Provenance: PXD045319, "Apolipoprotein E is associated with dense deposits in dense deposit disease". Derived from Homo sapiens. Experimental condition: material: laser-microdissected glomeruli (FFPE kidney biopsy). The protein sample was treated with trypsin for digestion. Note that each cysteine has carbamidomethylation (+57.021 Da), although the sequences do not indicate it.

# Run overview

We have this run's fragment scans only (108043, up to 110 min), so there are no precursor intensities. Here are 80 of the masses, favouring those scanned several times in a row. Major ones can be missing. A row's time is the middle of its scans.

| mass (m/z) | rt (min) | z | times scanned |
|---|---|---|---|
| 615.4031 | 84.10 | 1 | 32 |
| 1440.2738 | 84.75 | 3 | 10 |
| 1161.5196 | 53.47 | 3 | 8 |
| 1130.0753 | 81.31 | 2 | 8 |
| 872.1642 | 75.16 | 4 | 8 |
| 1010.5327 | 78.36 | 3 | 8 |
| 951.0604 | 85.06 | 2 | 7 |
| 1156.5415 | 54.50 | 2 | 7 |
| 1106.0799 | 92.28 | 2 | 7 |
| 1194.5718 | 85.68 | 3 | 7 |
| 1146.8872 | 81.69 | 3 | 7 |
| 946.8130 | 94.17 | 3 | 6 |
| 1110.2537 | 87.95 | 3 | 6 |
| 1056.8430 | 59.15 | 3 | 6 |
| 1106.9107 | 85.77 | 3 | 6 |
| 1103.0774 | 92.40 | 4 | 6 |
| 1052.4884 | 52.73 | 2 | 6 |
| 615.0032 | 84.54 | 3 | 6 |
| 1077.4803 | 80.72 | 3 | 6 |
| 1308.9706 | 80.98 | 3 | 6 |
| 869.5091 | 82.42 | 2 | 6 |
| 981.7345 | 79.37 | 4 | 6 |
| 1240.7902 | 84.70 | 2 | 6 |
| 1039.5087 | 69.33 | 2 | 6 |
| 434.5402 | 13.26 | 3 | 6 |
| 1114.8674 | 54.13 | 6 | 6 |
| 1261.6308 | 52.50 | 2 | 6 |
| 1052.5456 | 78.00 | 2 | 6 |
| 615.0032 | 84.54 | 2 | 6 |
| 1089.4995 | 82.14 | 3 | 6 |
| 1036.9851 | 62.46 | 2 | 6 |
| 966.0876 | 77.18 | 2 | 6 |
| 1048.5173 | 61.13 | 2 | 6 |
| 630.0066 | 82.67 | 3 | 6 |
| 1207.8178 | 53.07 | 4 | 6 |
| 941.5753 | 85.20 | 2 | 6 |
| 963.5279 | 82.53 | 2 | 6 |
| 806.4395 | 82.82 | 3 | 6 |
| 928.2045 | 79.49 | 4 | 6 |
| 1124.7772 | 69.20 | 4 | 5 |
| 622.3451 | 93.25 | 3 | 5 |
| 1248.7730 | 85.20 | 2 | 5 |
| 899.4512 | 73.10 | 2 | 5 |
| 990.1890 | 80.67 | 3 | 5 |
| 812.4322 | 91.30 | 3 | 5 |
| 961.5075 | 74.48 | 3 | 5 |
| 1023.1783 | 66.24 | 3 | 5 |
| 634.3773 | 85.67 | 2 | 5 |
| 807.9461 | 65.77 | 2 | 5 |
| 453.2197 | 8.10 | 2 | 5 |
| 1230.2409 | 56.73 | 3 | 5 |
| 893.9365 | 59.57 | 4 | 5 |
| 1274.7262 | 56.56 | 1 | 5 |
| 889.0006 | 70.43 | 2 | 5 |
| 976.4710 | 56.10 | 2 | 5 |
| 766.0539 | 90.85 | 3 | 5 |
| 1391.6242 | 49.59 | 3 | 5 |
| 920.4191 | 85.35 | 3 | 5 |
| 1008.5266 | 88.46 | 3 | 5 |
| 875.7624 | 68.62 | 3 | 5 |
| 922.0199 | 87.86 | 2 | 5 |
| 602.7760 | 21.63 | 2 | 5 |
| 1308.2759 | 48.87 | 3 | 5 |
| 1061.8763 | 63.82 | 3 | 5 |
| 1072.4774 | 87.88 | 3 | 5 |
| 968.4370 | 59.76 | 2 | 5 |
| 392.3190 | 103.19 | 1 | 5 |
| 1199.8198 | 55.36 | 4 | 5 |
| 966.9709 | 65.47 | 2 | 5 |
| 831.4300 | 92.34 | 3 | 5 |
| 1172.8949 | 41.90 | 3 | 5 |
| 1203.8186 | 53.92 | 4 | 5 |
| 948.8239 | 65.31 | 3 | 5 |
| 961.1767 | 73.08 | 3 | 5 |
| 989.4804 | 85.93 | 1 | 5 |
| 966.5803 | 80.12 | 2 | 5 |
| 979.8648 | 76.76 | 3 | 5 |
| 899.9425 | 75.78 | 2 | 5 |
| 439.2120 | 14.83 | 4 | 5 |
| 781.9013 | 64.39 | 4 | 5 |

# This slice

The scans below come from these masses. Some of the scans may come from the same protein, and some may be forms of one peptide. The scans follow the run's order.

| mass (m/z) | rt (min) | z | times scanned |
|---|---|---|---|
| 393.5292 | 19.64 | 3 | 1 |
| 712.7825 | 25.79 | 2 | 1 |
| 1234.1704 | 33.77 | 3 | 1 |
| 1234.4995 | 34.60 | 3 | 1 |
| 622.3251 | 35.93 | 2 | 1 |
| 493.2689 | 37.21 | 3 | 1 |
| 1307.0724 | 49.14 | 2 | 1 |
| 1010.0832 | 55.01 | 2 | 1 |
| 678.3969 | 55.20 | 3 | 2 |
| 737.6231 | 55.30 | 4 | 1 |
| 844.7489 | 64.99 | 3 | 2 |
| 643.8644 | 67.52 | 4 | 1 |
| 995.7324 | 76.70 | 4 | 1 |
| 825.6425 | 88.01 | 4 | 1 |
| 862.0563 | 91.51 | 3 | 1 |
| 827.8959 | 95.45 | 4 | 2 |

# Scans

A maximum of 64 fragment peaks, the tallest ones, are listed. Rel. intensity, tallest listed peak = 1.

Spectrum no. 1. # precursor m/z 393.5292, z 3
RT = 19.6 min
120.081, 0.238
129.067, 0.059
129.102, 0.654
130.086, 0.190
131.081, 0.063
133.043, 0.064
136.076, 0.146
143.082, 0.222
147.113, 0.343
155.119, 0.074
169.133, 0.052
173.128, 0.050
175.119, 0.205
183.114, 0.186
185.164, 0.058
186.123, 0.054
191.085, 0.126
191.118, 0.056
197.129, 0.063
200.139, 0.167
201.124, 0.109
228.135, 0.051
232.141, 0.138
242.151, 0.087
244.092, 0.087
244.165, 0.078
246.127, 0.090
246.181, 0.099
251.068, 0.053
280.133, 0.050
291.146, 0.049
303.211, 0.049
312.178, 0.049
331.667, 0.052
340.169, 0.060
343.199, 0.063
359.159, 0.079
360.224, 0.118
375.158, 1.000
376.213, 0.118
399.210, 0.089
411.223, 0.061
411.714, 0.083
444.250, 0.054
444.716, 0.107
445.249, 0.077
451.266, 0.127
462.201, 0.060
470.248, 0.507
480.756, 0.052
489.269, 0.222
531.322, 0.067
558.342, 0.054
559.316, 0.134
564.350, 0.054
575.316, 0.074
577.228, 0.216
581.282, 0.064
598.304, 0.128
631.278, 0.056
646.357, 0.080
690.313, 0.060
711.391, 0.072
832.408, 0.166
Hits: {"SMKDDLENVK": 0.99}
Fragment ions:
120.081, 0.238 [?]
129.067, 0.059 [?]
129.102, 0.654 [y1-H2O]
130.086, 0.190 [y1-NH3]
131.081, 0.063 [?]
133.043, 0.064 [?]
136.076, 0.146 [?]
143.082, 0.222 [?]
147.113, 0.343 [y1]
155.119, 0.074 [?]
169.133, 0.052 [?]
173.128, 0.050 [?]
175.119, 0.205 [?]
183.114, 0.186 [?]
185.164, 0.058 [?]
186.123, 0.054 [?]
191.085, 0.126 [a2]
191.118, 0.056 [?]
197.129, 0.063 [?]
200.139, 0.167 [?]
201.124, 0.109 [?]
228.135, 0.051 [?]
232.141, 0.138 [?]
242.151, 0.087 [?]
244.092, 0.087 [?]
244.165, 0.078 [?]
246.127, 0.090 [?]
246.181, 0.099 [y2]
251.068, 0.053 [?]
280.133, 0.050 [?]
291.146, 0.049 [?]
303.211, 0.049 [?]
312.178, 0.049 [?]
331.667, 0.052 [?]
340.169, 0.060 [?]
343.199, 0.063 [y3-NH3]
359.159, 0.079 [int. KDD]
360.224, 0.118 [y3]
375.158, 1.000 [?]
376.213, 0.118 [?]
399.210, 0.089 [?]
411.223, 0.061 [?]
411.714, 0.083 [?]
444.250, 0.054 [?]
444.716, 0.107 [?]
445.249, 0.077 [?]
451.266, 0.127 [?]
462.201, 0.060 [b4]
470.248, 0.507 [?]
480.756, 0.052 [y8^2+]
489.269, 0.222 [y4]
531.322, 0.067 [?]
558.342, 0.054 [?]
559.316, 0.134 [?]
564.350, 0.054 [?]
575.316, 0.074 [?]
577.228, 0.216 [b5]
581.282, 0.064 [?]
598.304, 0.128 [?]
631.278, 0.056 [?]
646.357, 0.080 [?]
690.313, 0.060 [b6]
711.391, 0.072 [?]
832.408, 0.166 [y7]

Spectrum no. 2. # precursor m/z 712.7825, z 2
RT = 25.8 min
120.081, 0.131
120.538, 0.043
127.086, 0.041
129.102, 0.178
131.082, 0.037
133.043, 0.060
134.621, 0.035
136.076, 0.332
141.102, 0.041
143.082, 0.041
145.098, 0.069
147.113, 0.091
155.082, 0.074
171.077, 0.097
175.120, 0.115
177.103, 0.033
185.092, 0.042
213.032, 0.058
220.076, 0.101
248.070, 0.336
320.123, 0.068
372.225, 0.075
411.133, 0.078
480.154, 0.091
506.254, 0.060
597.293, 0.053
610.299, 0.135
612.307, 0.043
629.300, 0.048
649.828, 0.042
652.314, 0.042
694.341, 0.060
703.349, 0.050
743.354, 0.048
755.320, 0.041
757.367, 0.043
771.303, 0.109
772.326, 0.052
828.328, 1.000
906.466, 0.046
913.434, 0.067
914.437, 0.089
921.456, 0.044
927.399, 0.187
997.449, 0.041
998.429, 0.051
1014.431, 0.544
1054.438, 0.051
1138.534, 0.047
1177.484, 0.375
Hits: no peptide assigned

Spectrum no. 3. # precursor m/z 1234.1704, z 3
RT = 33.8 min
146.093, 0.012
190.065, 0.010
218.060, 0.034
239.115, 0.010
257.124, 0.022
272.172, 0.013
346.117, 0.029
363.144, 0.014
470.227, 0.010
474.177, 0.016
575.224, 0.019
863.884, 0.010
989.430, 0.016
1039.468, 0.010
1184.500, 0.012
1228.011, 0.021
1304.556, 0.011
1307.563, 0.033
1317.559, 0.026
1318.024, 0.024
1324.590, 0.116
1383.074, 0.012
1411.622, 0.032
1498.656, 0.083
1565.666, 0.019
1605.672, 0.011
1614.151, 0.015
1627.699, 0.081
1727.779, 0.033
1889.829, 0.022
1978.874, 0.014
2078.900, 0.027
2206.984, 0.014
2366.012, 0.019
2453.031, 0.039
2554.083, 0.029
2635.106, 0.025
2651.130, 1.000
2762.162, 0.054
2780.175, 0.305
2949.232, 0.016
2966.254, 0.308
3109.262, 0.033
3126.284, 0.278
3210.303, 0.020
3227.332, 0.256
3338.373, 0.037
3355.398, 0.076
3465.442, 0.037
Hits: {"GCQQTCWEPTSCQTSYVESSPCQTSCYRPR": 0.99}
Fragment ions:
146.093, 0.012 [?]
190.065, 0.010 [a2]
218.060, 0.034 [b2]
239.115, 0.010 [?]
257.124, 0.022 [int. QQ]
272.172, 0.013 [y2]
346.117, 0.029 [b3]
363.144, 0.014 [?]
470.227, 0.010 [y7^2+]
474.177, 0.016 [b4]
575.224, 0.019 [b5]
863.884, 0.010 [y14^2+]
989.430, 0.016 [?]
1039.468, 0.010 [?]
1184.500, 0.012 [?]
1228.011, 0.021 [?]
1304.556, 0.011 [?]
1307.563, 0.033 [y10-NH3]
1317.559, 0.026 [y22-NH3^2+]
1318.024, 0.024 [?]
1324.590, 0.116 [y10]
1383.074, 0.012 [?]
1411.622, 0.032 [y11]
1498.656, 0.083 [y12]
1565.666, 0.019 [?]
1605.672, 0.011 [?]
1614.151, 0.015 [?]
1627.699, 0.081 [y13]
1727.779, 0.033 [?]
1889.829, 0.022 [y15]
1978.874, 0.014 [?]
2078.900, 0.027 [?]
2206.984, 0.014 [?]
2366.012, 0.019 [y19]
2453.031, 0.039 [y20]
2554.083, 0.029 [y21]
2635.106, 0.025 [?]
2651.130, 1.000 [y22]
2762.162, 0.054 [y23-H2O]
2780.175, 0.305 [y23]
2949.232, 0.016 [y24-NH3]
2966.254, 0.308 [y24]
3109.262, 0.033 [y25-NH3]
3126.284, 0.278 [y25]
3210.303, 0.020 [y26-NH3]
3227.332, 0.256 [y26]
3338.373, 0.037 [y27-NH3]
3355.398, 0.076 [y27]
3465.442, 0.037 [y28-H2O]

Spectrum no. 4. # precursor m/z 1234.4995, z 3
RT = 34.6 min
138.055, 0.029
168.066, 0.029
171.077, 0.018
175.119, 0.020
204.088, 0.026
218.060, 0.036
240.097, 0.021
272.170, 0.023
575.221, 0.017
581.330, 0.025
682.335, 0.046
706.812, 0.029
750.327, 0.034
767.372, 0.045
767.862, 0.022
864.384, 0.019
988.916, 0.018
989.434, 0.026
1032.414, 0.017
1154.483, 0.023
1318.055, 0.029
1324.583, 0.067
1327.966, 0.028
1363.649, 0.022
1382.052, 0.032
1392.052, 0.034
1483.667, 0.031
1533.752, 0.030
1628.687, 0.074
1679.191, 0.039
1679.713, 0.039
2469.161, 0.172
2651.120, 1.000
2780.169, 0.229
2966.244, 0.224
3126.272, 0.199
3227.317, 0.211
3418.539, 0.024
Hits: {"GCQQTCWEPTSCQTSYVESSPCQ(deam)TSCYRPR": 0.40}
Fragment ions:
138.055, 0.029 [?]
168.066, 0.029 [?]
171.077, 0.018 [?]
175.119, 0.020 [y1]
204.088, 0.026 [?]
218.060, 0.036 [b2]
240.097, 0.021 [?]
272.170, 0.023 [y2]
575.221, 0.017 [b5]
581.330, 0.025 [?]
682.335, 0.046 [?]
706.812, 0.029 [y11^2+]
750.327, 0.034 [y12^2+]
767.372, 0.045 [?]
767.862, 0.022 [?]
864.384, 0.019 [y14^2+]
988.916, 0.018 [?]
989.434, 0.026 [y16^2+]
1032.414, 0.017 [?]
1154.483, 0.023 [?]
1318.055, 0.029 [y22-NH3^2+]
1324.583, 0.067 [?]
1327.966, 0.028 [?]
1363.649, 0.022 [?]
1382.052, 0.032 [y23-H2O^2+]
1392.052, 0.034 [?]
1483.667, 0.031 [?]
1533.752, 0.030 [?]
1628.687, 0.074 [y13]
1679.191, 0.039 [?]
1679.713, 0.039 [?]
2469.161, 0.172 [?]
2651.120, 1.000 [?]
2780.169, 0.229 [?]
2966.244, 0.224 [?]
3126.272, 0.199 [?]
3227.317, 0.211 [?]
3418.539, 0.024 [?]

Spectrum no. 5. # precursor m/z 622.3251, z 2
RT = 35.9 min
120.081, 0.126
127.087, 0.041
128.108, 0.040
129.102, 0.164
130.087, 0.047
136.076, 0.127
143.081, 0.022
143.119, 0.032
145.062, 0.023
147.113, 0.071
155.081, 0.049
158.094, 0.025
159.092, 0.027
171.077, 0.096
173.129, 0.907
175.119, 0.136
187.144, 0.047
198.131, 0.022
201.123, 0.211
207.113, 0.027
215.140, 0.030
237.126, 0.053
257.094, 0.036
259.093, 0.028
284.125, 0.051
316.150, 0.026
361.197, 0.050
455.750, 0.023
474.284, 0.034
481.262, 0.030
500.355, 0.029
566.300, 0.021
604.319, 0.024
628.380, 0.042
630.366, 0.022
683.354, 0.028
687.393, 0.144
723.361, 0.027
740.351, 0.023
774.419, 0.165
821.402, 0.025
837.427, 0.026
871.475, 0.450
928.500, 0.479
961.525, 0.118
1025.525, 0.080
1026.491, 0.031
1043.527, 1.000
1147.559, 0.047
Hits: {"TVDGPSGK(fo)LWR": 0.90}
Fragment ions:
120.081, 0.126 [?]
127.087, 0.041 [int. GP-CO]
128.108, 0.040 [?]
129.102, 0.164 [?]
130.087, 0.047 [?]
136.076, 0.127 [?]
143.081, 0.022 [?]
143.119, 0.032 [?]
145.062, 0.023 [int. SG]
147.113, 0.071 [?]
155.081, 0.049 [int. GP]
158.094, 0.025 [y1-NH3]
159.092, 0.027 [immonium W]
171.077, 0.096 [?]
173.129, 0.907 [a2]
175.119, 0.136 [y1]
187.144, 0.047 [?]
198.131, 0.022 [?]
201.123, 0.211 [b2]
207.113, 0.027 [?]
215.140, 0.030 [?]
237.126, 0.053 [?]
257.094, 0.036 [?]
259.093, 0.028 [?]
284.125, 0.051 [?]
316.150, 0.026 [b3]
361.197, 0.050 [y2]
455.750, 0.023 [y8-H2O^2+]
474.284, 0.034 [y3]
481.262, 0.030 [?]
500.355, 0.029 [?]
566.300, 0.021 [?]
604.319, 0.024 [?]
628.380, 0.042 [?]
630.366, 0.022 [y4]
683.354, 0.028 [?]
687.393, 0.144 [y5]
723.361, 0.027 [?]
740.351, 0.023 [?]
774.419, 0.165 [y6]
821.402, 0.025 [?]
837.427, 0.026 [?]
871.475, 0.450 [y7]
928.500, 0.479 [y8]
961.525, 0.118 [?]
1025.525, 0.080 [y9-H2O]
1026.491, 0.031 [y9-NH3]
1043.527, 1.000 [y9]
1147.559, 0.047 [?]

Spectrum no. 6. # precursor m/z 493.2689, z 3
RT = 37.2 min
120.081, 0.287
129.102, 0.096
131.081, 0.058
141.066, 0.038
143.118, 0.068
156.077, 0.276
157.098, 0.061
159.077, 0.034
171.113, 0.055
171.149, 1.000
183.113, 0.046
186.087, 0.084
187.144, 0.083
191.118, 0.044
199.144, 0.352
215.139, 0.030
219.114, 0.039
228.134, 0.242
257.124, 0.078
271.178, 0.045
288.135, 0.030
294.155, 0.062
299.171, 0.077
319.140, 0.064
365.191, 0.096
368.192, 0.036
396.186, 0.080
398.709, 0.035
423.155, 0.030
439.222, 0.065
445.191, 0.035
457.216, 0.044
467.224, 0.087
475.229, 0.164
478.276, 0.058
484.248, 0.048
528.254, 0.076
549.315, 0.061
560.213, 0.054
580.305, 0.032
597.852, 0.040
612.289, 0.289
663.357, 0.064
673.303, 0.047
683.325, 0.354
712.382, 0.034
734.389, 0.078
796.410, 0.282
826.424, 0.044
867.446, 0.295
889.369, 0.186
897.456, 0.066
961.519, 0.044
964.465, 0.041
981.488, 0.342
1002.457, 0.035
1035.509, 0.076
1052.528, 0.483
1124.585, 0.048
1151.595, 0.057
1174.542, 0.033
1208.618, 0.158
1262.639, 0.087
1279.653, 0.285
Hits: {"VVAGVANALAHK(fo)YH": 0.90}
Fragment ions:
120.081, 0.287 [?]
129.102, 0.096 [int. GV-CO]
131.081, 0.058 [?]
141.066, 0.038 [?]
143.118, 0.068 [int. VA-CO]
156.077, 0.276 [y1]
157.098, 0.061 [int. GV]
159.077, 0.034 [?]
171.113, 0.055 [int. VA]
171.149, 1.000 [a2]
183.113, 0.046 [?]
186.087, 0.084 [int. AN]
187.144, 0.083 [?]
191.118, 0.044 [?]
199.144, 0.352 [b2]
215.139, 0.030 [?]
219.114, 0.039 [?]
228.134, 0.242 [int. VAG]
257.124, 0.078 [int. ANA]
271.178, 0.045 [?]
288.135, 0.030 [?]
294.155, 0.062 [int. HK(fo)]
299.171, 0.077 [int. NAL]
319.140, 0.064 [y2]
365.191, 0.096 [int. AHK(fo)]
368.192, 0.036 [?]
396.186, 0.080 [?]
398.709, 0.035 [y6^2+]
423.155, 0.030 [?]
439.222, 0.065 [?]
445.191, 0.035 [?]
457.216, 0.044 [y3-H2O]
467.224, 0.087 [?]
475.229, 0.164 [y3]
478.276, 0.058 [int. LAHK(fo)]
484.248, 0.048 [?]
528.254, 0.076 [int. AHK(fo)Y]
549.315, 0.061 [?]
560.213, 0.054 [?]
580.305, 0.032 [?]
597.852, 0.040 [?]
612.289, 0.289 [y4]
663.357, 0.064 [?]
673.303, 0.047 [?]
683.325, 0.354 [y5]
712.382, 0.034 [?]
734.389, 0.078 [?]
796.410, 0.282 [y6]
826.424, 0.044 [?]
867.446, 0.295 [y7]
889.369, 0.186 [?]
897.456, 0.066 [?]
961.519, 0.044 [?]
964.465, 0.041 [y8-NH3]
981.488, 0.342 [y8]
1002.457, 0.035 [?]
1035.509, 0.076 [y9-NH3]
1052.528, 0.483 [y9]
1124.585, 0.048 [?]
1151.595, 0.057 [y10]
1174.542, 0.033 [?]
1208.618, 0.158 [y11]
1262.639, 0.087 [y12-NH3]
1279.653, 0.285 [y12]

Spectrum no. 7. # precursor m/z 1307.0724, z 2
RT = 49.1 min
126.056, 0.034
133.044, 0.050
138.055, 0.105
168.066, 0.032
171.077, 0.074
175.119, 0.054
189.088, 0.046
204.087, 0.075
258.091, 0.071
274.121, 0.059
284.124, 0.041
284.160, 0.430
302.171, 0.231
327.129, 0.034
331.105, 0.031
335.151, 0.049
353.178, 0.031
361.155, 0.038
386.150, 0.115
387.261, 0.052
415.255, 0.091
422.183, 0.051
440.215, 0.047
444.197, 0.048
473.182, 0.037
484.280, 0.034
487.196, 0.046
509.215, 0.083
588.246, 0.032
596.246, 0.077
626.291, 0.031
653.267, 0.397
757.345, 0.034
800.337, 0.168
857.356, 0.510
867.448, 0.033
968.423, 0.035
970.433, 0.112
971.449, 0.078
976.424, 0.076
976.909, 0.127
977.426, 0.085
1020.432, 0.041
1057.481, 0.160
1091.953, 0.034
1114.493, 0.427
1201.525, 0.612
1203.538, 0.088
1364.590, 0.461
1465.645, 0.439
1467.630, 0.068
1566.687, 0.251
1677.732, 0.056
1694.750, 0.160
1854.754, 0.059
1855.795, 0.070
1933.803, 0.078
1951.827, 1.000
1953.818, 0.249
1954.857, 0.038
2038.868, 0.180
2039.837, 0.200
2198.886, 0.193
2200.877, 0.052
Hits: {"TSLLCSPCQTTYSGSLGFGSSSCR": 0.99}
Fragment ions:
126.056, 0.034 [?]
133.044, 0.050 [immonium C(cam)]
138.055, 0.105 [?]
168.066, 0.032 [?]
171.077, 0.074 [b2-H2O]
175.119, 0.054 [y1]
189.088, 0.046 [b2]
204.087, 0.075 [?]
258.091, 0.071 [int. PC]
274.121, 0.059 [int. LC]
284.124, 0.041 [?]
284.160, 0.430 [b3-H2O]
302.171, 0.231 [b3]
327.129, 0.034 [?]
331.105, 0.031 [?]
335.151, 0.049 [y2]
353.178, 0.031 [?]
361.155, 0.038 [int. LCS]
386.150, 0.115 [int. PCQ]
387.261, 0.052 [a4]
415.255, 0.091 [b4]
422.183, 0.051 [y3]
440.215, 0.047 [?]
444.197, 0.048 [?]
473.182, 0.037 [int. SPCQ]
484.280, 0.034 [?]
487.196, 0.046 [int. PCQT]
509.215, 0.083 [y4]
588.246, 0.032 [int. PCQTT]
596.246, 0.077 [y5]
626.291, 0.031 [?]
653.267, 0.397 [y6]
757.345, 0.034 [?]
800.337, 0.168 [y7]
857.356, 0.510 [y8]
867.448, 0.033 [?]
968.423, 0.035 [?]
970.433, 0.112 [y9]
971.449, 0.078 [?]
976.424, 0.076 [y18^2+]
976.909, 0.127 [?]
977.426, 0.085 [?]
1020.432, 0.041 [?]
1057.481, 0.160 [y10]
1091.953, 0.034 [?]
1114.493, 0.427 [y11]
1201.525, 0.612 [y12]
1203.538, 0.088 [?]
1364.590, 0.461 [y13]
1465.645, 0.439 [y14]
1467.630, 0.068 [?]
1566.687, 0.251 [y15]
1677.732, 0.056 [y16-NH3]
1694.750, 0.160 [y16]
1854.754, 0.059 [y17]
1855.795, 0.070 [?]
1933.803, 0.078 [y18-H2O]
1951.827, 1.000 [y18]
1953.818, 0.249 [?]
1954.857, 0.038 [?]
2038.868, 0.180 [y19]
2039.837, 0.200 [?]
2198.886, 0.193 [y20]
2200.877, 0.052 [?]

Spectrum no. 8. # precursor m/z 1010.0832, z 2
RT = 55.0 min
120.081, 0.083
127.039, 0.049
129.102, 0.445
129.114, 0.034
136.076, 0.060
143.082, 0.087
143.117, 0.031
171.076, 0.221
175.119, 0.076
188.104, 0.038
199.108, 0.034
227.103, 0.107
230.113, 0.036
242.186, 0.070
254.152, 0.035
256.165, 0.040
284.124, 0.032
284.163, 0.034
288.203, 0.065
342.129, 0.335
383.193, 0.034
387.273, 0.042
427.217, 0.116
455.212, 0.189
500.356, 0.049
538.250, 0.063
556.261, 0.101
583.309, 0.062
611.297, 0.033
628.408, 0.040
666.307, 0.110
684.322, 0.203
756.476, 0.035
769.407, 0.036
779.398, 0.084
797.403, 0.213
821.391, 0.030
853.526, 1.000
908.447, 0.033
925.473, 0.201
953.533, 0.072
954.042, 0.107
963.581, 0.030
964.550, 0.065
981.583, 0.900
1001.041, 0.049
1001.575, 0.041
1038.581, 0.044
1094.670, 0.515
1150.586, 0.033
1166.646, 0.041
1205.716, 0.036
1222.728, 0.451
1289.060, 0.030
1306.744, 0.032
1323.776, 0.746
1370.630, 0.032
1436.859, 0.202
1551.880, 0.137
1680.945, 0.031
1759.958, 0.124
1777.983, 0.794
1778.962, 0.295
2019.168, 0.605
Hits: {"LKPEDITQIQPQQLVLR": 0.99}
Fragment ions:
120.081, 0.083 [?]
127.039, 0.049 [?]
129.102, 0.445 [?]
129.114, 0.034 [immonium R]
136.076, 0.060 [?]
143.082, 0.087 [?]
143.117, 0.031 [?]
171.076, 0.221 [?]
175.119, 0.076 [y1]
188.104, 0.038 [?]
199.108, 0.034 [int. PE-CO]
227.103, 0.107 [int. PE]
230.113, 0.036 [int. TQ]
242.186, 0.070 [b2]
254.152, 0.035 [?]
256.165, 0.040 [?]
284.124, 0.032 [?]
284.163, 0.034 [?]
288.203, 0.065 [y2]
342.129, 0.335 [int. PED]
383.193, 0.034 [?]
387.273, 0.042 [y3]
427.217, 0.116 [?]
455.212, 0.189 [int. PEDI]
500.356, 0.049 [y4]
538.250, 0.063 [?]
556.261, 0.101 [int. PEDIT]
583.309, 0.062 [b5]
611.297, 0.033 [?]
628.408, 0.040 [y5]
666.307, 0.110 [?]
684.322, 0.203 [int. PEDITQ]
756.476, 0.035 [y6]
769.407, 0.036 [?]
779.398, 0.084 [?]
797.403, 0.213 [?]
821.391, 0.030 [?]
853.526, 1.000 [y7]
908.447, 0.033 [?]
925.473, 0.201 [?]
953.533, 0.072 [y16^2+]
954.042, 0.107 [y16^2+ isotope]
963.581, 0.030 [?]
964.550, 0.065 [y8-NH3]
981.583, 0.900 [y8]
1001.041, 0.049 [?]
1001.575, 0.041 [precursor-NH3^2+]
1038.581, 0.044 [b9]
1094.670, 0.515 [y9]
1150.586, 0.033 [?]
1166.646, 0.041 [b10]
1205.716, 0.036 [y10-NH3]
1222.728, 0.451 [y10]
1289.060, 0.030 [?]
1306.744, 0.032 [y11-NH3]
1323.776, 0.746 [y11]
1370.630, 0.032 [?]
1436.859, 0.202 [y12]
1551.880, 0.137 [y13]
1680.945, 0.031 [y14]
1759.958, 0.124 [y15-H2O]
1777.983, 0.794 [y15]
1778.962, 0.295 [?]
2019.168, 0.605 [precursor]

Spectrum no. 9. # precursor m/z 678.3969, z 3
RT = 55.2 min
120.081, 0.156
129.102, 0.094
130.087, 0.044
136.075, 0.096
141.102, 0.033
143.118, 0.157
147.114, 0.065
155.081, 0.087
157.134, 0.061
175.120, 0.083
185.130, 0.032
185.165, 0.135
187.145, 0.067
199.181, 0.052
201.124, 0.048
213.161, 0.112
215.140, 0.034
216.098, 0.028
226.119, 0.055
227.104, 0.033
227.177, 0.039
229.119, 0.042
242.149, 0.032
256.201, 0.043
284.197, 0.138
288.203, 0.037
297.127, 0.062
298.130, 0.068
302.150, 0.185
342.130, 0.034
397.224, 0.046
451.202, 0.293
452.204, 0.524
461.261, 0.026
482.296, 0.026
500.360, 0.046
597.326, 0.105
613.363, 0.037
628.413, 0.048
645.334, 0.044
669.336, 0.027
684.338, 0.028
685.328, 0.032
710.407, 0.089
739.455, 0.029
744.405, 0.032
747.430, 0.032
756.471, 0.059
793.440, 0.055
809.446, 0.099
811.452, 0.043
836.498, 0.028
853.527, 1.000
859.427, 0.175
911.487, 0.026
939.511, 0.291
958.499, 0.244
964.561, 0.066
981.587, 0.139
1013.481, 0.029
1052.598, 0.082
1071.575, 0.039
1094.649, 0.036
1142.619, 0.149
Compared with scan 8, this peptide measures about 14.02 Da heavier. The peaks in common include scan 8's y1, y2, y4, y5, y6, y7 and y8. Shifted by that mass: that scan's b2 to 256.201, b5 to 597.326, b9 to 1052.598.
Hits: {"LK(me)PEDITQIQPQQLVLR": 0.85}
Fragment ions:
120.081, 0.156 [?]
129.102, 0.094 [?]
130.087, 0.044 [?]
136.075, 0.096 [?]
141.102, 0.033 [?]
143.118, 0.157 [?]
147.114, 0.065 [?]
155.081, 0.087 [?]
157.134, 0.061 [?]
175.120, 0.083 [y1]
185.130, 0.032 [?]
185.165, 0.135 [?]
187.145, 0.067 [?]
199.181, 0.052 [?]
201.124, 0.048 [?]
213.161, 0.112 [?]
215.140, 0.034 [?]
216.098, 0.028 [?]
226.119, 0.055 [?]
227.104, 0.033 [?]
227.177, 0.039 [?]
229.119, 0.042 [?]
242.149, 0.032 [?]
256.201, 0.043 [b2]
284.197, 0.138 [?]
288.203, 0.037 [y2]
297.127, 0.062 [?]
298.130, 0.068 [?]
302.150, 0.185 [?]
342.130, 0.034 [int. PED]
397.224, 0.046 [b7-H2O^2+]
451.202, 0.293 [?]
452.204, 0.524 [?]
461.261, 0.026 [b8-H2O^2+]
482.296, 0.026 [b4]
500.360, 0.046 [y4]
597.326, 0.105 [b5]
613.363, 0.037 [?]
628.413, 0.048 [y5]
645.334, 0.044 [?]
669.336, 0.027 [?]
684.338, 0.028 [?]
685.328, 0.032 [?]
710.407, 0.089 [b6]
739.455, 0.029 [y6-NH3]
744.405, 0.032 [?]
747.430, 0.032 [?]
756.471, 0.059 [y6]
793.440, 0.055 [b7-H2O]
809.446, 0.099 [?]
811.452, 0.043 [b7]
836.498, 0.028 [y7-NH3]
853.527, 1.000 [y7]
859.427, 0.175 [?]
911.487, 0.026 [?]
939.511, 0.291 [b8]
958.499, 0.244 [?]
964.561, 0.066 [y8-NH3]
981.587, 0.139 [y8]
1013.481, 0.029 [?]
1052.598, 0.082 [b9]
1071.575, 0.039 [?]
1094.649, 0.036 [?]
1142.619, 0.149 [?]

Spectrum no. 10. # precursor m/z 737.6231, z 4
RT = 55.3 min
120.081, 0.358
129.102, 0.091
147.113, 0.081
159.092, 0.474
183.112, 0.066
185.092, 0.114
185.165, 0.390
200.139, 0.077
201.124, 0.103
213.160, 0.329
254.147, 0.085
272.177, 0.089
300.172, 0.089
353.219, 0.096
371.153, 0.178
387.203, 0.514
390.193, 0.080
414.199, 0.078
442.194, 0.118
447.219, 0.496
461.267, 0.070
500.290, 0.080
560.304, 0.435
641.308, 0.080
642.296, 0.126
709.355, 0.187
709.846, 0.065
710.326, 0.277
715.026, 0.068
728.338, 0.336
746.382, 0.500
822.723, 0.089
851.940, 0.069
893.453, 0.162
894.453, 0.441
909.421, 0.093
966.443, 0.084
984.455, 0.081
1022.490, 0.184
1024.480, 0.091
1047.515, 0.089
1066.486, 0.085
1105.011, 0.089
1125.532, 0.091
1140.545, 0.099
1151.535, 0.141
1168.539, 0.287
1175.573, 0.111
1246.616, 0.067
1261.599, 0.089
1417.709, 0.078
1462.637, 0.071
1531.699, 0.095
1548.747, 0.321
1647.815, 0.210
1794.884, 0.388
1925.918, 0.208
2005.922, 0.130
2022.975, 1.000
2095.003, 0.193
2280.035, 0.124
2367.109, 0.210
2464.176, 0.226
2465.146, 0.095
Hits: {"VIISAPSADAPMFVMGVNHEK(me)YDNSLK": 0.60, "VIISAPSADAPMFVMGVNHE(me)KYDNSLK": 0.15, "VIISAPSADAPMFVMGVNHEKYD(me)NSLK": 0.10}
Too few site-determining ions to place the modification firmly.
Fragment ions (top candidate):
120.081, 0.358 [immonium F]
129.102, 0.091 [y1-H2O]
147.113, 0.081 [y1]
159.092, 0.474 [?]
183.112, 0.066 [int. IS-H2O]
185.092, 0.114 [int. PS]
185.165, 0.390 [a2]
200.139, 0.077 [?]
201.124, 0.103 [int. IS]
213.160, 0.329 [b2]
254.147, 0.085 [?]
272.177, 0.089 [?]
300.172, 0.089 [?]
353.219, 0.096 [?]
371.153, 0.178 [int. PSAD]
387.203, 0.514 [int. VMGV]
390.193, 0.080 [?]
414.199, 0.078 [?]
442.194, 0.118 [int. PSADA]
447.219, 0.496 [?]
461.267, 0.070 [y4]
500.290, 0.080 [?]
560.304, 0.435 [?]
641.308, 0.080 [?]
642.296, 0.126 [?]
709.355, 0.187 [y12^2+]
709.846, 0.065 [?]
710.326, 0.277 [?]
715.026, 0.068 [?]
728.338, 0.336 [?]
746.382, 0.500 [?]
822.723, 0.089 [?]
851.940, 0.069 [?]
893.453, 0.162 [?]
894.453, 0.441 [?]
909.421, 0.093 [?]
966.443, 0.084 [?]
984.455, 0.081 [?]
1022.490, 0.184 [?]
1024.480, 0.091 [?]
1047.515, 0.089 [y18^2+]
1066.486, 0.085 [?]
1105.011, 0.089 [y19^2+]
1125.532, 0.091 [?]
1140.545, 0.099 [y20^2+]
1151.535, 0.141 [?]
1168.539, 0.287 [?]
1175.573, 0.111 [?]
1246.616, 0.067 [?]
1261.599, 0.089 [y10]
1417.709, 0.078 [y12]
1462.637, 0.071 [?]
1531.699, 0.095 [y13-NH3]
1548.747, 0.321 [y13]
1647.815, 0.210 [y14]
1794.884, 0.388 [y15]
1925.918, 0.208 [y16]
2005.922, 0.130 [y17-NH3]
2022.975, 1.000 [y17]
2095.003, 0.193 [?]
2280.035, 0.124 [?]
2367.109, 0.210 [y21]
2464.176, 0.226 [y22]
2465.146, 0.095 [?]

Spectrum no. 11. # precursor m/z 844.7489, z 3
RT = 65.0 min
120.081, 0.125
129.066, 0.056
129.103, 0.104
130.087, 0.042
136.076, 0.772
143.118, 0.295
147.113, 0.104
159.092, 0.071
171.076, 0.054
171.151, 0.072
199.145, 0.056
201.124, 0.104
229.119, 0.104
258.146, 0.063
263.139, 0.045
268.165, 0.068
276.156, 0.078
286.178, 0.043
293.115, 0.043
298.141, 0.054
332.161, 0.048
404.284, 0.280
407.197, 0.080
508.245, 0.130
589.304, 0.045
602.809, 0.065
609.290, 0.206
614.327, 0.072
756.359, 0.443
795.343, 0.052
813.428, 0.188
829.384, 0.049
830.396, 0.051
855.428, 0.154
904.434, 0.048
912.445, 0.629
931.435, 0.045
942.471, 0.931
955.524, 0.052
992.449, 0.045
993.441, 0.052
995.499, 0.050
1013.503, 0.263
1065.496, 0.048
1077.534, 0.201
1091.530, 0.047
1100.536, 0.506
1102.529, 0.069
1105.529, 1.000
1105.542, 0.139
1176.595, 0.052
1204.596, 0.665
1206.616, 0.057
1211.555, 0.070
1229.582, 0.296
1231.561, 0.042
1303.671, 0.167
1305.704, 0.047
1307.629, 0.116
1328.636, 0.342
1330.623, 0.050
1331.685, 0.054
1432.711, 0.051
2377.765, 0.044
Hits: {"IK(me)WGDAGAEYVVESTGVFTTMEK": 0.70, "IKWGD(me)AGAEYVVESTGVFTTMEK": 0.15}
Too few site-determining ions to place the modification firmly.
Fragment ions (top candidate):
120.081, 0.125 [immonium F]
129.066, 0.056 [int. AG]
129.103, 0.104 [y1-H2O]
130.087, 0.042 [y1-NH3]
136.076, 0.772 [immonium Y]
143.118, 0.295 [?]
147.113, 0.104 [y1]
159.092, 0.071 [immonium W]
171.076, 0.054 [?]
171.151, 0.072 [int. VV-CO]
199.145, 0.056 [int. VV]
201.124, 0.104 [int. VE-CO]
229.119, 0.104 [int. VE]
258.146, 0.063 [y2-H2O]
263.139, 0.045 [int. YV]
268.165, 0.068 [?]
276.156, 0.078 [y2]
286.178, 0.043 [?]
293.115, 0.043 [int. EY]
298.141, 0.054 [?]
332.161, 0.048 [?]
404.284, 0.280 [?]
407.197, 0.080 [y3]
508.245, 0.130 [y4]
589.304, 0.045 [?]
602.809, 0.065 [b11^2+]
609.290, 0.206 [y5]
614.327, 0.072 [b5]
756.359, 0.443 [y6]
795.343, 0.052 [?]
813.428, 0.188 [b8]
829.384, 0.049 [?]
830.396, 0.051 [b16-H2O^2+]
855.428, 0.154 [y7]
904.434, 0.048 [?]
912.445, 0.629 [y8]
931.435, 0.045 [?]
942.471, 0.931 [b9]
955.524, 0.052 [?]
992.449, 0.045 [?]
993.441, 0.052 [?]
995.499, 0.050 [y9-H2O]
1013.503, 0.263 [y9]
1065.496, 0.048 [?]
1077.534, 0.201 [a10]
1091.530, 0.047 [?]
1100.536, 0.506 [y10]
1102.529, 0.069 [?]
1105.529, 1.000 [b10]
1105.542, 0.139 [?]
1176.595, 0.052 [?]
1204.596, 0.665 [b11]
1206.616, 0.057 [?]
1211.555, 0.070 [y11-H2O]
1229.582, 0.296 [y11]
1231.561, 0.042 [?]
1303.671, 0.167 [b12]
1305.704, 0.047 [?]
1307.629, 0.116 [?]
1328.636, 0.342 [y12]
1330.623, 0.050 [?]
1331.685, 0.054 [?]
1432.711, 0.051 [b13]
2377.765, 0.044 [?]

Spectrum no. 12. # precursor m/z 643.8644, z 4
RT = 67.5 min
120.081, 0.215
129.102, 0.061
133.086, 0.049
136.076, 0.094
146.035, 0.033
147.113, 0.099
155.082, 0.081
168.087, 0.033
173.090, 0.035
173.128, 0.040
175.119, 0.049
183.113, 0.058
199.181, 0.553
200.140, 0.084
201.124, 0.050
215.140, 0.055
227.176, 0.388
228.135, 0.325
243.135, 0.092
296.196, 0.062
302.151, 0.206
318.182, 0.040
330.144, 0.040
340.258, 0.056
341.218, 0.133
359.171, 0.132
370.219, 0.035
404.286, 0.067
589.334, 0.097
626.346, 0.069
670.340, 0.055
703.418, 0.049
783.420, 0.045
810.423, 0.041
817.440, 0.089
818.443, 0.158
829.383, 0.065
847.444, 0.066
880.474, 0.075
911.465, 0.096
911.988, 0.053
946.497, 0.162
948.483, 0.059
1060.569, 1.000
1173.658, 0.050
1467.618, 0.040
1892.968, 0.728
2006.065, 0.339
Hits: {"LNIIIIAEGAIDRN(deam)GKPISSSYVK": 0.80}
Fragment ions:
120.081, 0.215 [?]
129.102, 0.061 [y1-H2O]
133.086, 0.049 [?]
136.076, 0.094 [immonium Y]
146.035, 0.033 [?]
147.113, 0.099 [y1]
155.082, 0.081 [?]
168.087, 0.033 [?]
173.090, 0.035 [?]
173.128, 0.040 [?]
175.119, 0.049 [?]
183.113, 0.058 [?]
199.181, 0.553 [?]
200.140, 0.084 [a2]
201.124, 0.050 [?]
215.140, 0.055 [?]
227.176, 0.388 [?]
228.135, 0.325 [b2]
243.135, 0.092 [?]
296.196, 0.062 [?]
302.151, 0.206 [?]
318.182, 0.040 [?]
330.144, 0.040 [?]
340.258, 0.056 [int. III]
341.218, 0.133 [b3]
359.171, 0.132 [?]
370.219, 0.035 [?]
404.286, 0.067 [?]
589.334, 0.097 [?]
626.346, 0.069 [?]
670.340, 0.055 [y6]
703.418, 0.049 [?]
783.420, 0.045 [y7]
810.423, 0.041 [?]
817.440, 0.089 [?]
818.443, 0.158 [y15^2+]
829.383, 0.065 [?]
847.444, 0.066 [?]
880.474, 0.075 [y8]
911.465, 0.096 [y17^2+]
911.988, 0.053 [?]
946.497, 0.162 [?]
948.483, 0.059 [?]
1060.569, 1.000 [?]
1173.658, 0.050 [?]
1467.618, 0.040 [?]
1892.968, 0.728 [y18]
2006.065, 0.339 [y19]

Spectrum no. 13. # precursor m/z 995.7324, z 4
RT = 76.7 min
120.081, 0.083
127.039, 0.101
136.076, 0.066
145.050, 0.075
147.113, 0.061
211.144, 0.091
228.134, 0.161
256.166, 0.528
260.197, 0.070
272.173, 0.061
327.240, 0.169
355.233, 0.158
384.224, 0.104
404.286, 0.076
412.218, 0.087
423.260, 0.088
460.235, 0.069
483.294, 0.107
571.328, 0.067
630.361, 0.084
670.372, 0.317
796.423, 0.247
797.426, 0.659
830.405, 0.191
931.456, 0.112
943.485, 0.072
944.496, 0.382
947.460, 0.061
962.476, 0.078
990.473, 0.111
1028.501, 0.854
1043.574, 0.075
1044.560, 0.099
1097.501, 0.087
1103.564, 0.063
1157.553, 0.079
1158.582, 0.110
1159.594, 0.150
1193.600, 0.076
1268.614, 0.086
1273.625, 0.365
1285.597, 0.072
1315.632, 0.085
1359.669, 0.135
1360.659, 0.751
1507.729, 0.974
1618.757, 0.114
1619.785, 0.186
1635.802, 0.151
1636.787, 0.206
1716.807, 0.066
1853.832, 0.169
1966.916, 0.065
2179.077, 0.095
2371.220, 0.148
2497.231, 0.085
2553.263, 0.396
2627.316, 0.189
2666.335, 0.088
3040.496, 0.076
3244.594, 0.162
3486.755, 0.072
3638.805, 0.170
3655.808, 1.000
Hits: no peptide assigned

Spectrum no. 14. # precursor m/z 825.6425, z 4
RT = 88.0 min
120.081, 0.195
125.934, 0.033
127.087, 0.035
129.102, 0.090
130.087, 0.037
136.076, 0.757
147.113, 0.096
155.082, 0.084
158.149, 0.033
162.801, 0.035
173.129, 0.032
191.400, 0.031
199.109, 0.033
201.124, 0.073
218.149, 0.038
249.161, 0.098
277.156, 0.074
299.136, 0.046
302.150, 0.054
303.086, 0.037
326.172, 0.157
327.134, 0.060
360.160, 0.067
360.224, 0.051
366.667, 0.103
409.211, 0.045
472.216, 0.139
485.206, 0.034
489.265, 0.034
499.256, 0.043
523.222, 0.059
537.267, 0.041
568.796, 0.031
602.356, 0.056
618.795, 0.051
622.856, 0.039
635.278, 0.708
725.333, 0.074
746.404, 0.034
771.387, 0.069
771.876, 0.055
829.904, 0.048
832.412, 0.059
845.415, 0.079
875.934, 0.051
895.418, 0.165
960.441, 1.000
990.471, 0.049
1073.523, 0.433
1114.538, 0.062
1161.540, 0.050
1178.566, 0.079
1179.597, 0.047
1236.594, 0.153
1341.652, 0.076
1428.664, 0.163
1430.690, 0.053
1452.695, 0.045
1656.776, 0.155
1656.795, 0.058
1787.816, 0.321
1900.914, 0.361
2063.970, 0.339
Compared with scan 1, this peptide measures about 2120.98 Da heavier. Recurring here: scan 1's y1, y3, y4 and y7.
Hits: {"RAEDYPIDLYYLMDLSYSMKDDLENVK": 0.99}
Fragment ions:
120.081, 0.195 [?]
125.934, 0.033 [?]
127.087, 0.035 [?]
129.102, 0.090 [y1-H2O]
130.087, 0.037 [y1-NH3]
136.076, 0.757 [immonium Y]
147.113, 0.096 [y1]
155.082, 0.084 [?]
158.149, 0.033 [?]
162.801, 0.035 [?]
173.129, 0.032 [int. LS-CO]
191.400, 0.031 [?]
199.109, 0.033 [?]
201.124, 0.073 [int. LS]
218.149, 0.038 [?]
249.161, 0.098 [int. LY-CO]
277.156, 0.074 [int. LY]
299.136, 0.046 [?]
302.150, 0.054 [?]
303.086, 0.037 [?]
326.172, 0.157 [int. PID]
327.134, 0.060 [int. YY]
360.160, 0.067 [int. LMD]
360.224, 0.051 [y3]
366.667, 0.103 [b6^2+]
409.211, 0.045 [?]
472.216, 0.139 [b4]
485.206, 0.034 [?]
489.265, 0.034 [y4]
499.256, 0.043 [?]
523.222, 0.059 [int. YLMD]
537.267, 0.041 [b9^2+]
568.796, 0.031 [?]
602.356, 0.056 [y5]
618.795, 0.051 [b10^2+]
622.856, 0.039 [?]
635.278, 0.708 [b5]
725.333, 0.074 [?]
746.404, 0.034 [?]
771.387, 0.069 [y13^2+]
771.876, 0.055 [?]
829.904, 0.048 [?]
832.412, 0.059 [y7]
845.415, 0.079 [b7]
875.934, 0.051 [?]
895.418, 0.165 [?]
960.441, 1.000 [b8]
990.471, 0.049 [?]
1073.523, 0.433 [b9]
1114.538, 0.062 [?]
1161.540, 0.050 [y10-NH3]
1178.566, 0.079 [y10]
1179.597, 0.047 [?]
1236.594, 0.153 [b10]
1341.652, 0.076 [y11]
1428.664, 0.163 [y12]
1430.690, 0.053 [?]
1452.695, 0.045 [?]
1656.776, 0.155 [y14]
1656.795, 0.058 [?]
1787.816, 0.321 [y15]
1900.914, 0.361 [y16]
2063.970, 0.339 [y17]

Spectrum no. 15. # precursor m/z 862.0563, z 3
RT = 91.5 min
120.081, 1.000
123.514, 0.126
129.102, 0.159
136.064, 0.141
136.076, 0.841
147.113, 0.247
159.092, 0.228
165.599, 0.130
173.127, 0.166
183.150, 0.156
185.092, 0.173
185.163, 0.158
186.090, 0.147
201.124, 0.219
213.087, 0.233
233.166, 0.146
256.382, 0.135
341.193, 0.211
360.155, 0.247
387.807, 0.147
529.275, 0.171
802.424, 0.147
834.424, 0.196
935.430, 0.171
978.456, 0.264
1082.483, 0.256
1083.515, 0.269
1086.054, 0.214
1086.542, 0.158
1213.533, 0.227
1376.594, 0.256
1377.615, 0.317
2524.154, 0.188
Hits: {"DPFIDLNYMVYMFQYDSTHGK": 0.99}
Fragment ions:
120.081, 1.000 [immonium F]
123.514, 0.126 [?]
129.102, 0.159 [y1-H2O]
136.064, 0.141 [?]
136.076, 0.841 [immonium Y]
147.113, 0.247 [y1]
159.092, 0.228 [?]
165.599, 0.130 [?]
173.127, 0.166 [?]
183.150, 0.156 [?]
185.092, 0.173 [a2]
185.163, 0.158 [?]
186.090, 0.147 [?]
201.124, 0.219 [?]
213.087, 0.233 [b2]
233.166, 0.146 [?]
256.382, 0.135 [?]
341.193, 0.211 [y3]
360.155, 0.247 [b3]
387.807, 0.147 [?]
529.275, 0.171 [y5]
802.424, 0.147 [?]
834.424, 0.196 [?]
935.430, 0.171 [y8]
978.456, 0.264 [b8]
1082.483, 0.256 [y9]
1083.515, 0.269 [?]
1086.054, 0.214 [?]
1086.542, 0.158 [?]
1213.533, 0.227 [y10]
1376.594, 0.256 [y11]
1377.615, 0.317 [?]
2524.154, 0.188 [?]

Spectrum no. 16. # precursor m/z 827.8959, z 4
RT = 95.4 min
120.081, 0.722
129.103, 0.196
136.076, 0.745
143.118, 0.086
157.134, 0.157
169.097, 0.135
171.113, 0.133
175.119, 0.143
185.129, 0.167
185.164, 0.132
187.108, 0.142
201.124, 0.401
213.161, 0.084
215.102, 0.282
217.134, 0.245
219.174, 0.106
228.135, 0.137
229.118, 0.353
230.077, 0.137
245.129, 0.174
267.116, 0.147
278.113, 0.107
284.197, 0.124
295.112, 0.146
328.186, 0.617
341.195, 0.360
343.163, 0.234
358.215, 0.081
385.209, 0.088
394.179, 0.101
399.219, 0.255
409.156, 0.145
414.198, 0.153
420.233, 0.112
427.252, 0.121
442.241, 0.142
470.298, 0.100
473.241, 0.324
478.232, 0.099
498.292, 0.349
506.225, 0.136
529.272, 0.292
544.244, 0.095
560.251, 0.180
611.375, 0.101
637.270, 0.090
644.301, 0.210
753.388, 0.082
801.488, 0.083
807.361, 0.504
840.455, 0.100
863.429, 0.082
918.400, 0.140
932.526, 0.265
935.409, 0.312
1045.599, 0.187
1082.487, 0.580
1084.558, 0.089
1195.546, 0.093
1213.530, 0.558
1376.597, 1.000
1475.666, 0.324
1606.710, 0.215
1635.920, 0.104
Relative to scan 15, this peptide measures about 724.41 Da heavier. The peaks in common include that scan's y3, y5, y8, y9, y10 and y11. Shifted by that mass: that scan's b3 to 1084.558 (b10 here).
Hits: {"VDIVAINDPFIDLNYMVYMFQYDSTHGK": 0.99}
Fragment ions:
120.081, 0.722 [immonium F]
129.103, 0.196 [y1-H2O]
136.076, 0.745 [immonium Y]
143.118, 0.086 [int. VA-CO]
157.134, 0.157 [int. AI-CO]
169.097, 0.135 [?]
171.113, 0.133 [int. VA]
175.119, 0.143 [?]
185.129, 0.167 [int. AI]
185.164, 0.132 [int. IV-CO]
187.108, 0.142 [a2]
201.124, 0.401 [int. DI-CO]
213.161, 0.084 [int. IV]
215.102, 0.282 [b2]
217.134, 0.245 [int. PF-CO]
219.174, 0.106 [?]
228.135, 0.137 [int. IN]
229.118, 0.353 [int. DI]
230.077, 0.137 [int. ND]
245.129, 0.174 [int. PF]
267.116, 0.147 [int. YM-CO]
278.113, 0.107 [int. NY]
284.197, 0.124 [int. IVA]
295.112, 0.146 [int. YM]
328.186, 0.617 [b3]
341.195, 0.360 [y3]
343.163, 0.234 [int. IND]
358.215, 0.081 [int. PFI]
385.209, 0.088 [?]
394.179, 0.101 [int. YMV]
399.219, 0.255 [?]
409.156, 0.145 [int. NYM]
414.198, 0.153 [int. AIND]
420.233, 0.112 [?]
427.252, 0.121 [b4]
442.241, 0.142 [y4]
470.298, 0.100 [a5]
473.241, 0.324 [int. DPFI]
478.232, 0.099 [?]
498.292, 0.349 [b5]
506.225, 0.136 [int. DLNY]
529.272, 0.292 [y5]
544.244, 0.095 [?]
560.251, 0.180 [?]
611.375, 0.101 [b6]
637.270, 0.090 [?]
644.301, 0.210 [y6]
753.388, 0.082 [?]
801.488, 0.083 [?]
807.361, 0.504 [y7]
840.455, 0.100 [b8]
863.429, 0.082 [?]
918.400, 0.140 [y8-NH3]
932.526, 0.265 [?]
935.409, 0.312 [y8]
1045.599, 0.187 [?]
1082.487, 0.580 [y9]
1084.558, 0.089 [b10]
1195.546, 0.093 [?]
1213.530, 0.558 [y10]
1376.597, 1.000 [y11]
1475.666, 0.324 [y12]
1606.710, 0.215 [y13]
1635.920, 0.104 [?]

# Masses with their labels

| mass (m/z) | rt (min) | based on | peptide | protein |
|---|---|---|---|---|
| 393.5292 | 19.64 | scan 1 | SMKDDLENVK | ITGB1 |
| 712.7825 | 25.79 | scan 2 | unknown | - |
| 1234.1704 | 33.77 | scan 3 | GCQQTCWEPTSCQTSYVESSPCQTSCYRPR | KRTAP13-1 (or a close relative), a contaminant |
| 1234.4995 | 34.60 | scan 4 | GCQQTCWEPTSCQTSYVESSPCQ(deam)TSCYRPR (only a guess) | KRTAP13-1 (or a close relative), a contaminant, if the peptide is right |
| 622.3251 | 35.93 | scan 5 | TVDGPSGK(fo)LWR | GAPDH |
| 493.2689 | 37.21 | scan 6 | VVAGVANALAHK(fo)YH | HBB (or a close relative) |
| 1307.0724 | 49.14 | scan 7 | TSLLCSPCQTTYSGSLGFGSSSCR | KRTAP13-1 (or a close relative), a contaminant |
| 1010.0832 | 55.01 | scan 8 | LKPEDITQIQPQQLVLR | ITGB1 |
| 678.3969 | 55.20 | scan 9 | LK(me)PEDITQIQPQQLVLR | ITGB1 |
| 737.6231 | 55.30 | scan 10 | VIISAPSADAPMFVMGVNHEK(me)YDNSLK (site uncertain) | GAPDH |
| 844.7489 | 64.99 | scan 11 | IK(me)WGDAGAEYVVESTGVFTTMEK (site uncertain) | GAPDH |
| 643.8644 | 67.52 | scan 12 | LNIIIIAEGAIDRN(deam)GKPISSSYVK (uncertain) | PFKL, if the peptide is right |
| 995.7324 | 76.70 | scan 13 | unknown | - |
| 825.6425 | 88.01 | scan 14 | RAEDYPIDLYYLMDLSYSMKDDLENVK | ITGB1 |
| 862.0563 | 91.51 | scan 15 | DPFIDLNYMVYMFQYDSTHGK | GAPDH |
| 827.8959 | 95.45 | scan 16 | VDIVAINDPFIDLNYMVYMFQYDSTHGK | GAPDH |

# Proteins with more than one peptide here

- Scans 1, 8, 9 and 14: 3 peptides of Integrin beta-1 (ITGB1, P05556). These scans cover residues 106-122 and 137-163 of its 798 residues.
- Scans 3 and 7: 2 peptides of Keratin-associated protein 13-1 (KRTAP13-1, Q8IUC0), a common contaminant. These scans cover residues 55-108 of its 172 residues. Scan 4 may belong here too.
- Scans 5, 10, 11, 15 and 16: 5 peptides of Glyceraldehyde-3-phosphate dehydrogenase (GAPDH, P04406). These scans cover residues 28-55, 85-107, 119-145 and 187-197 of its 335 residues.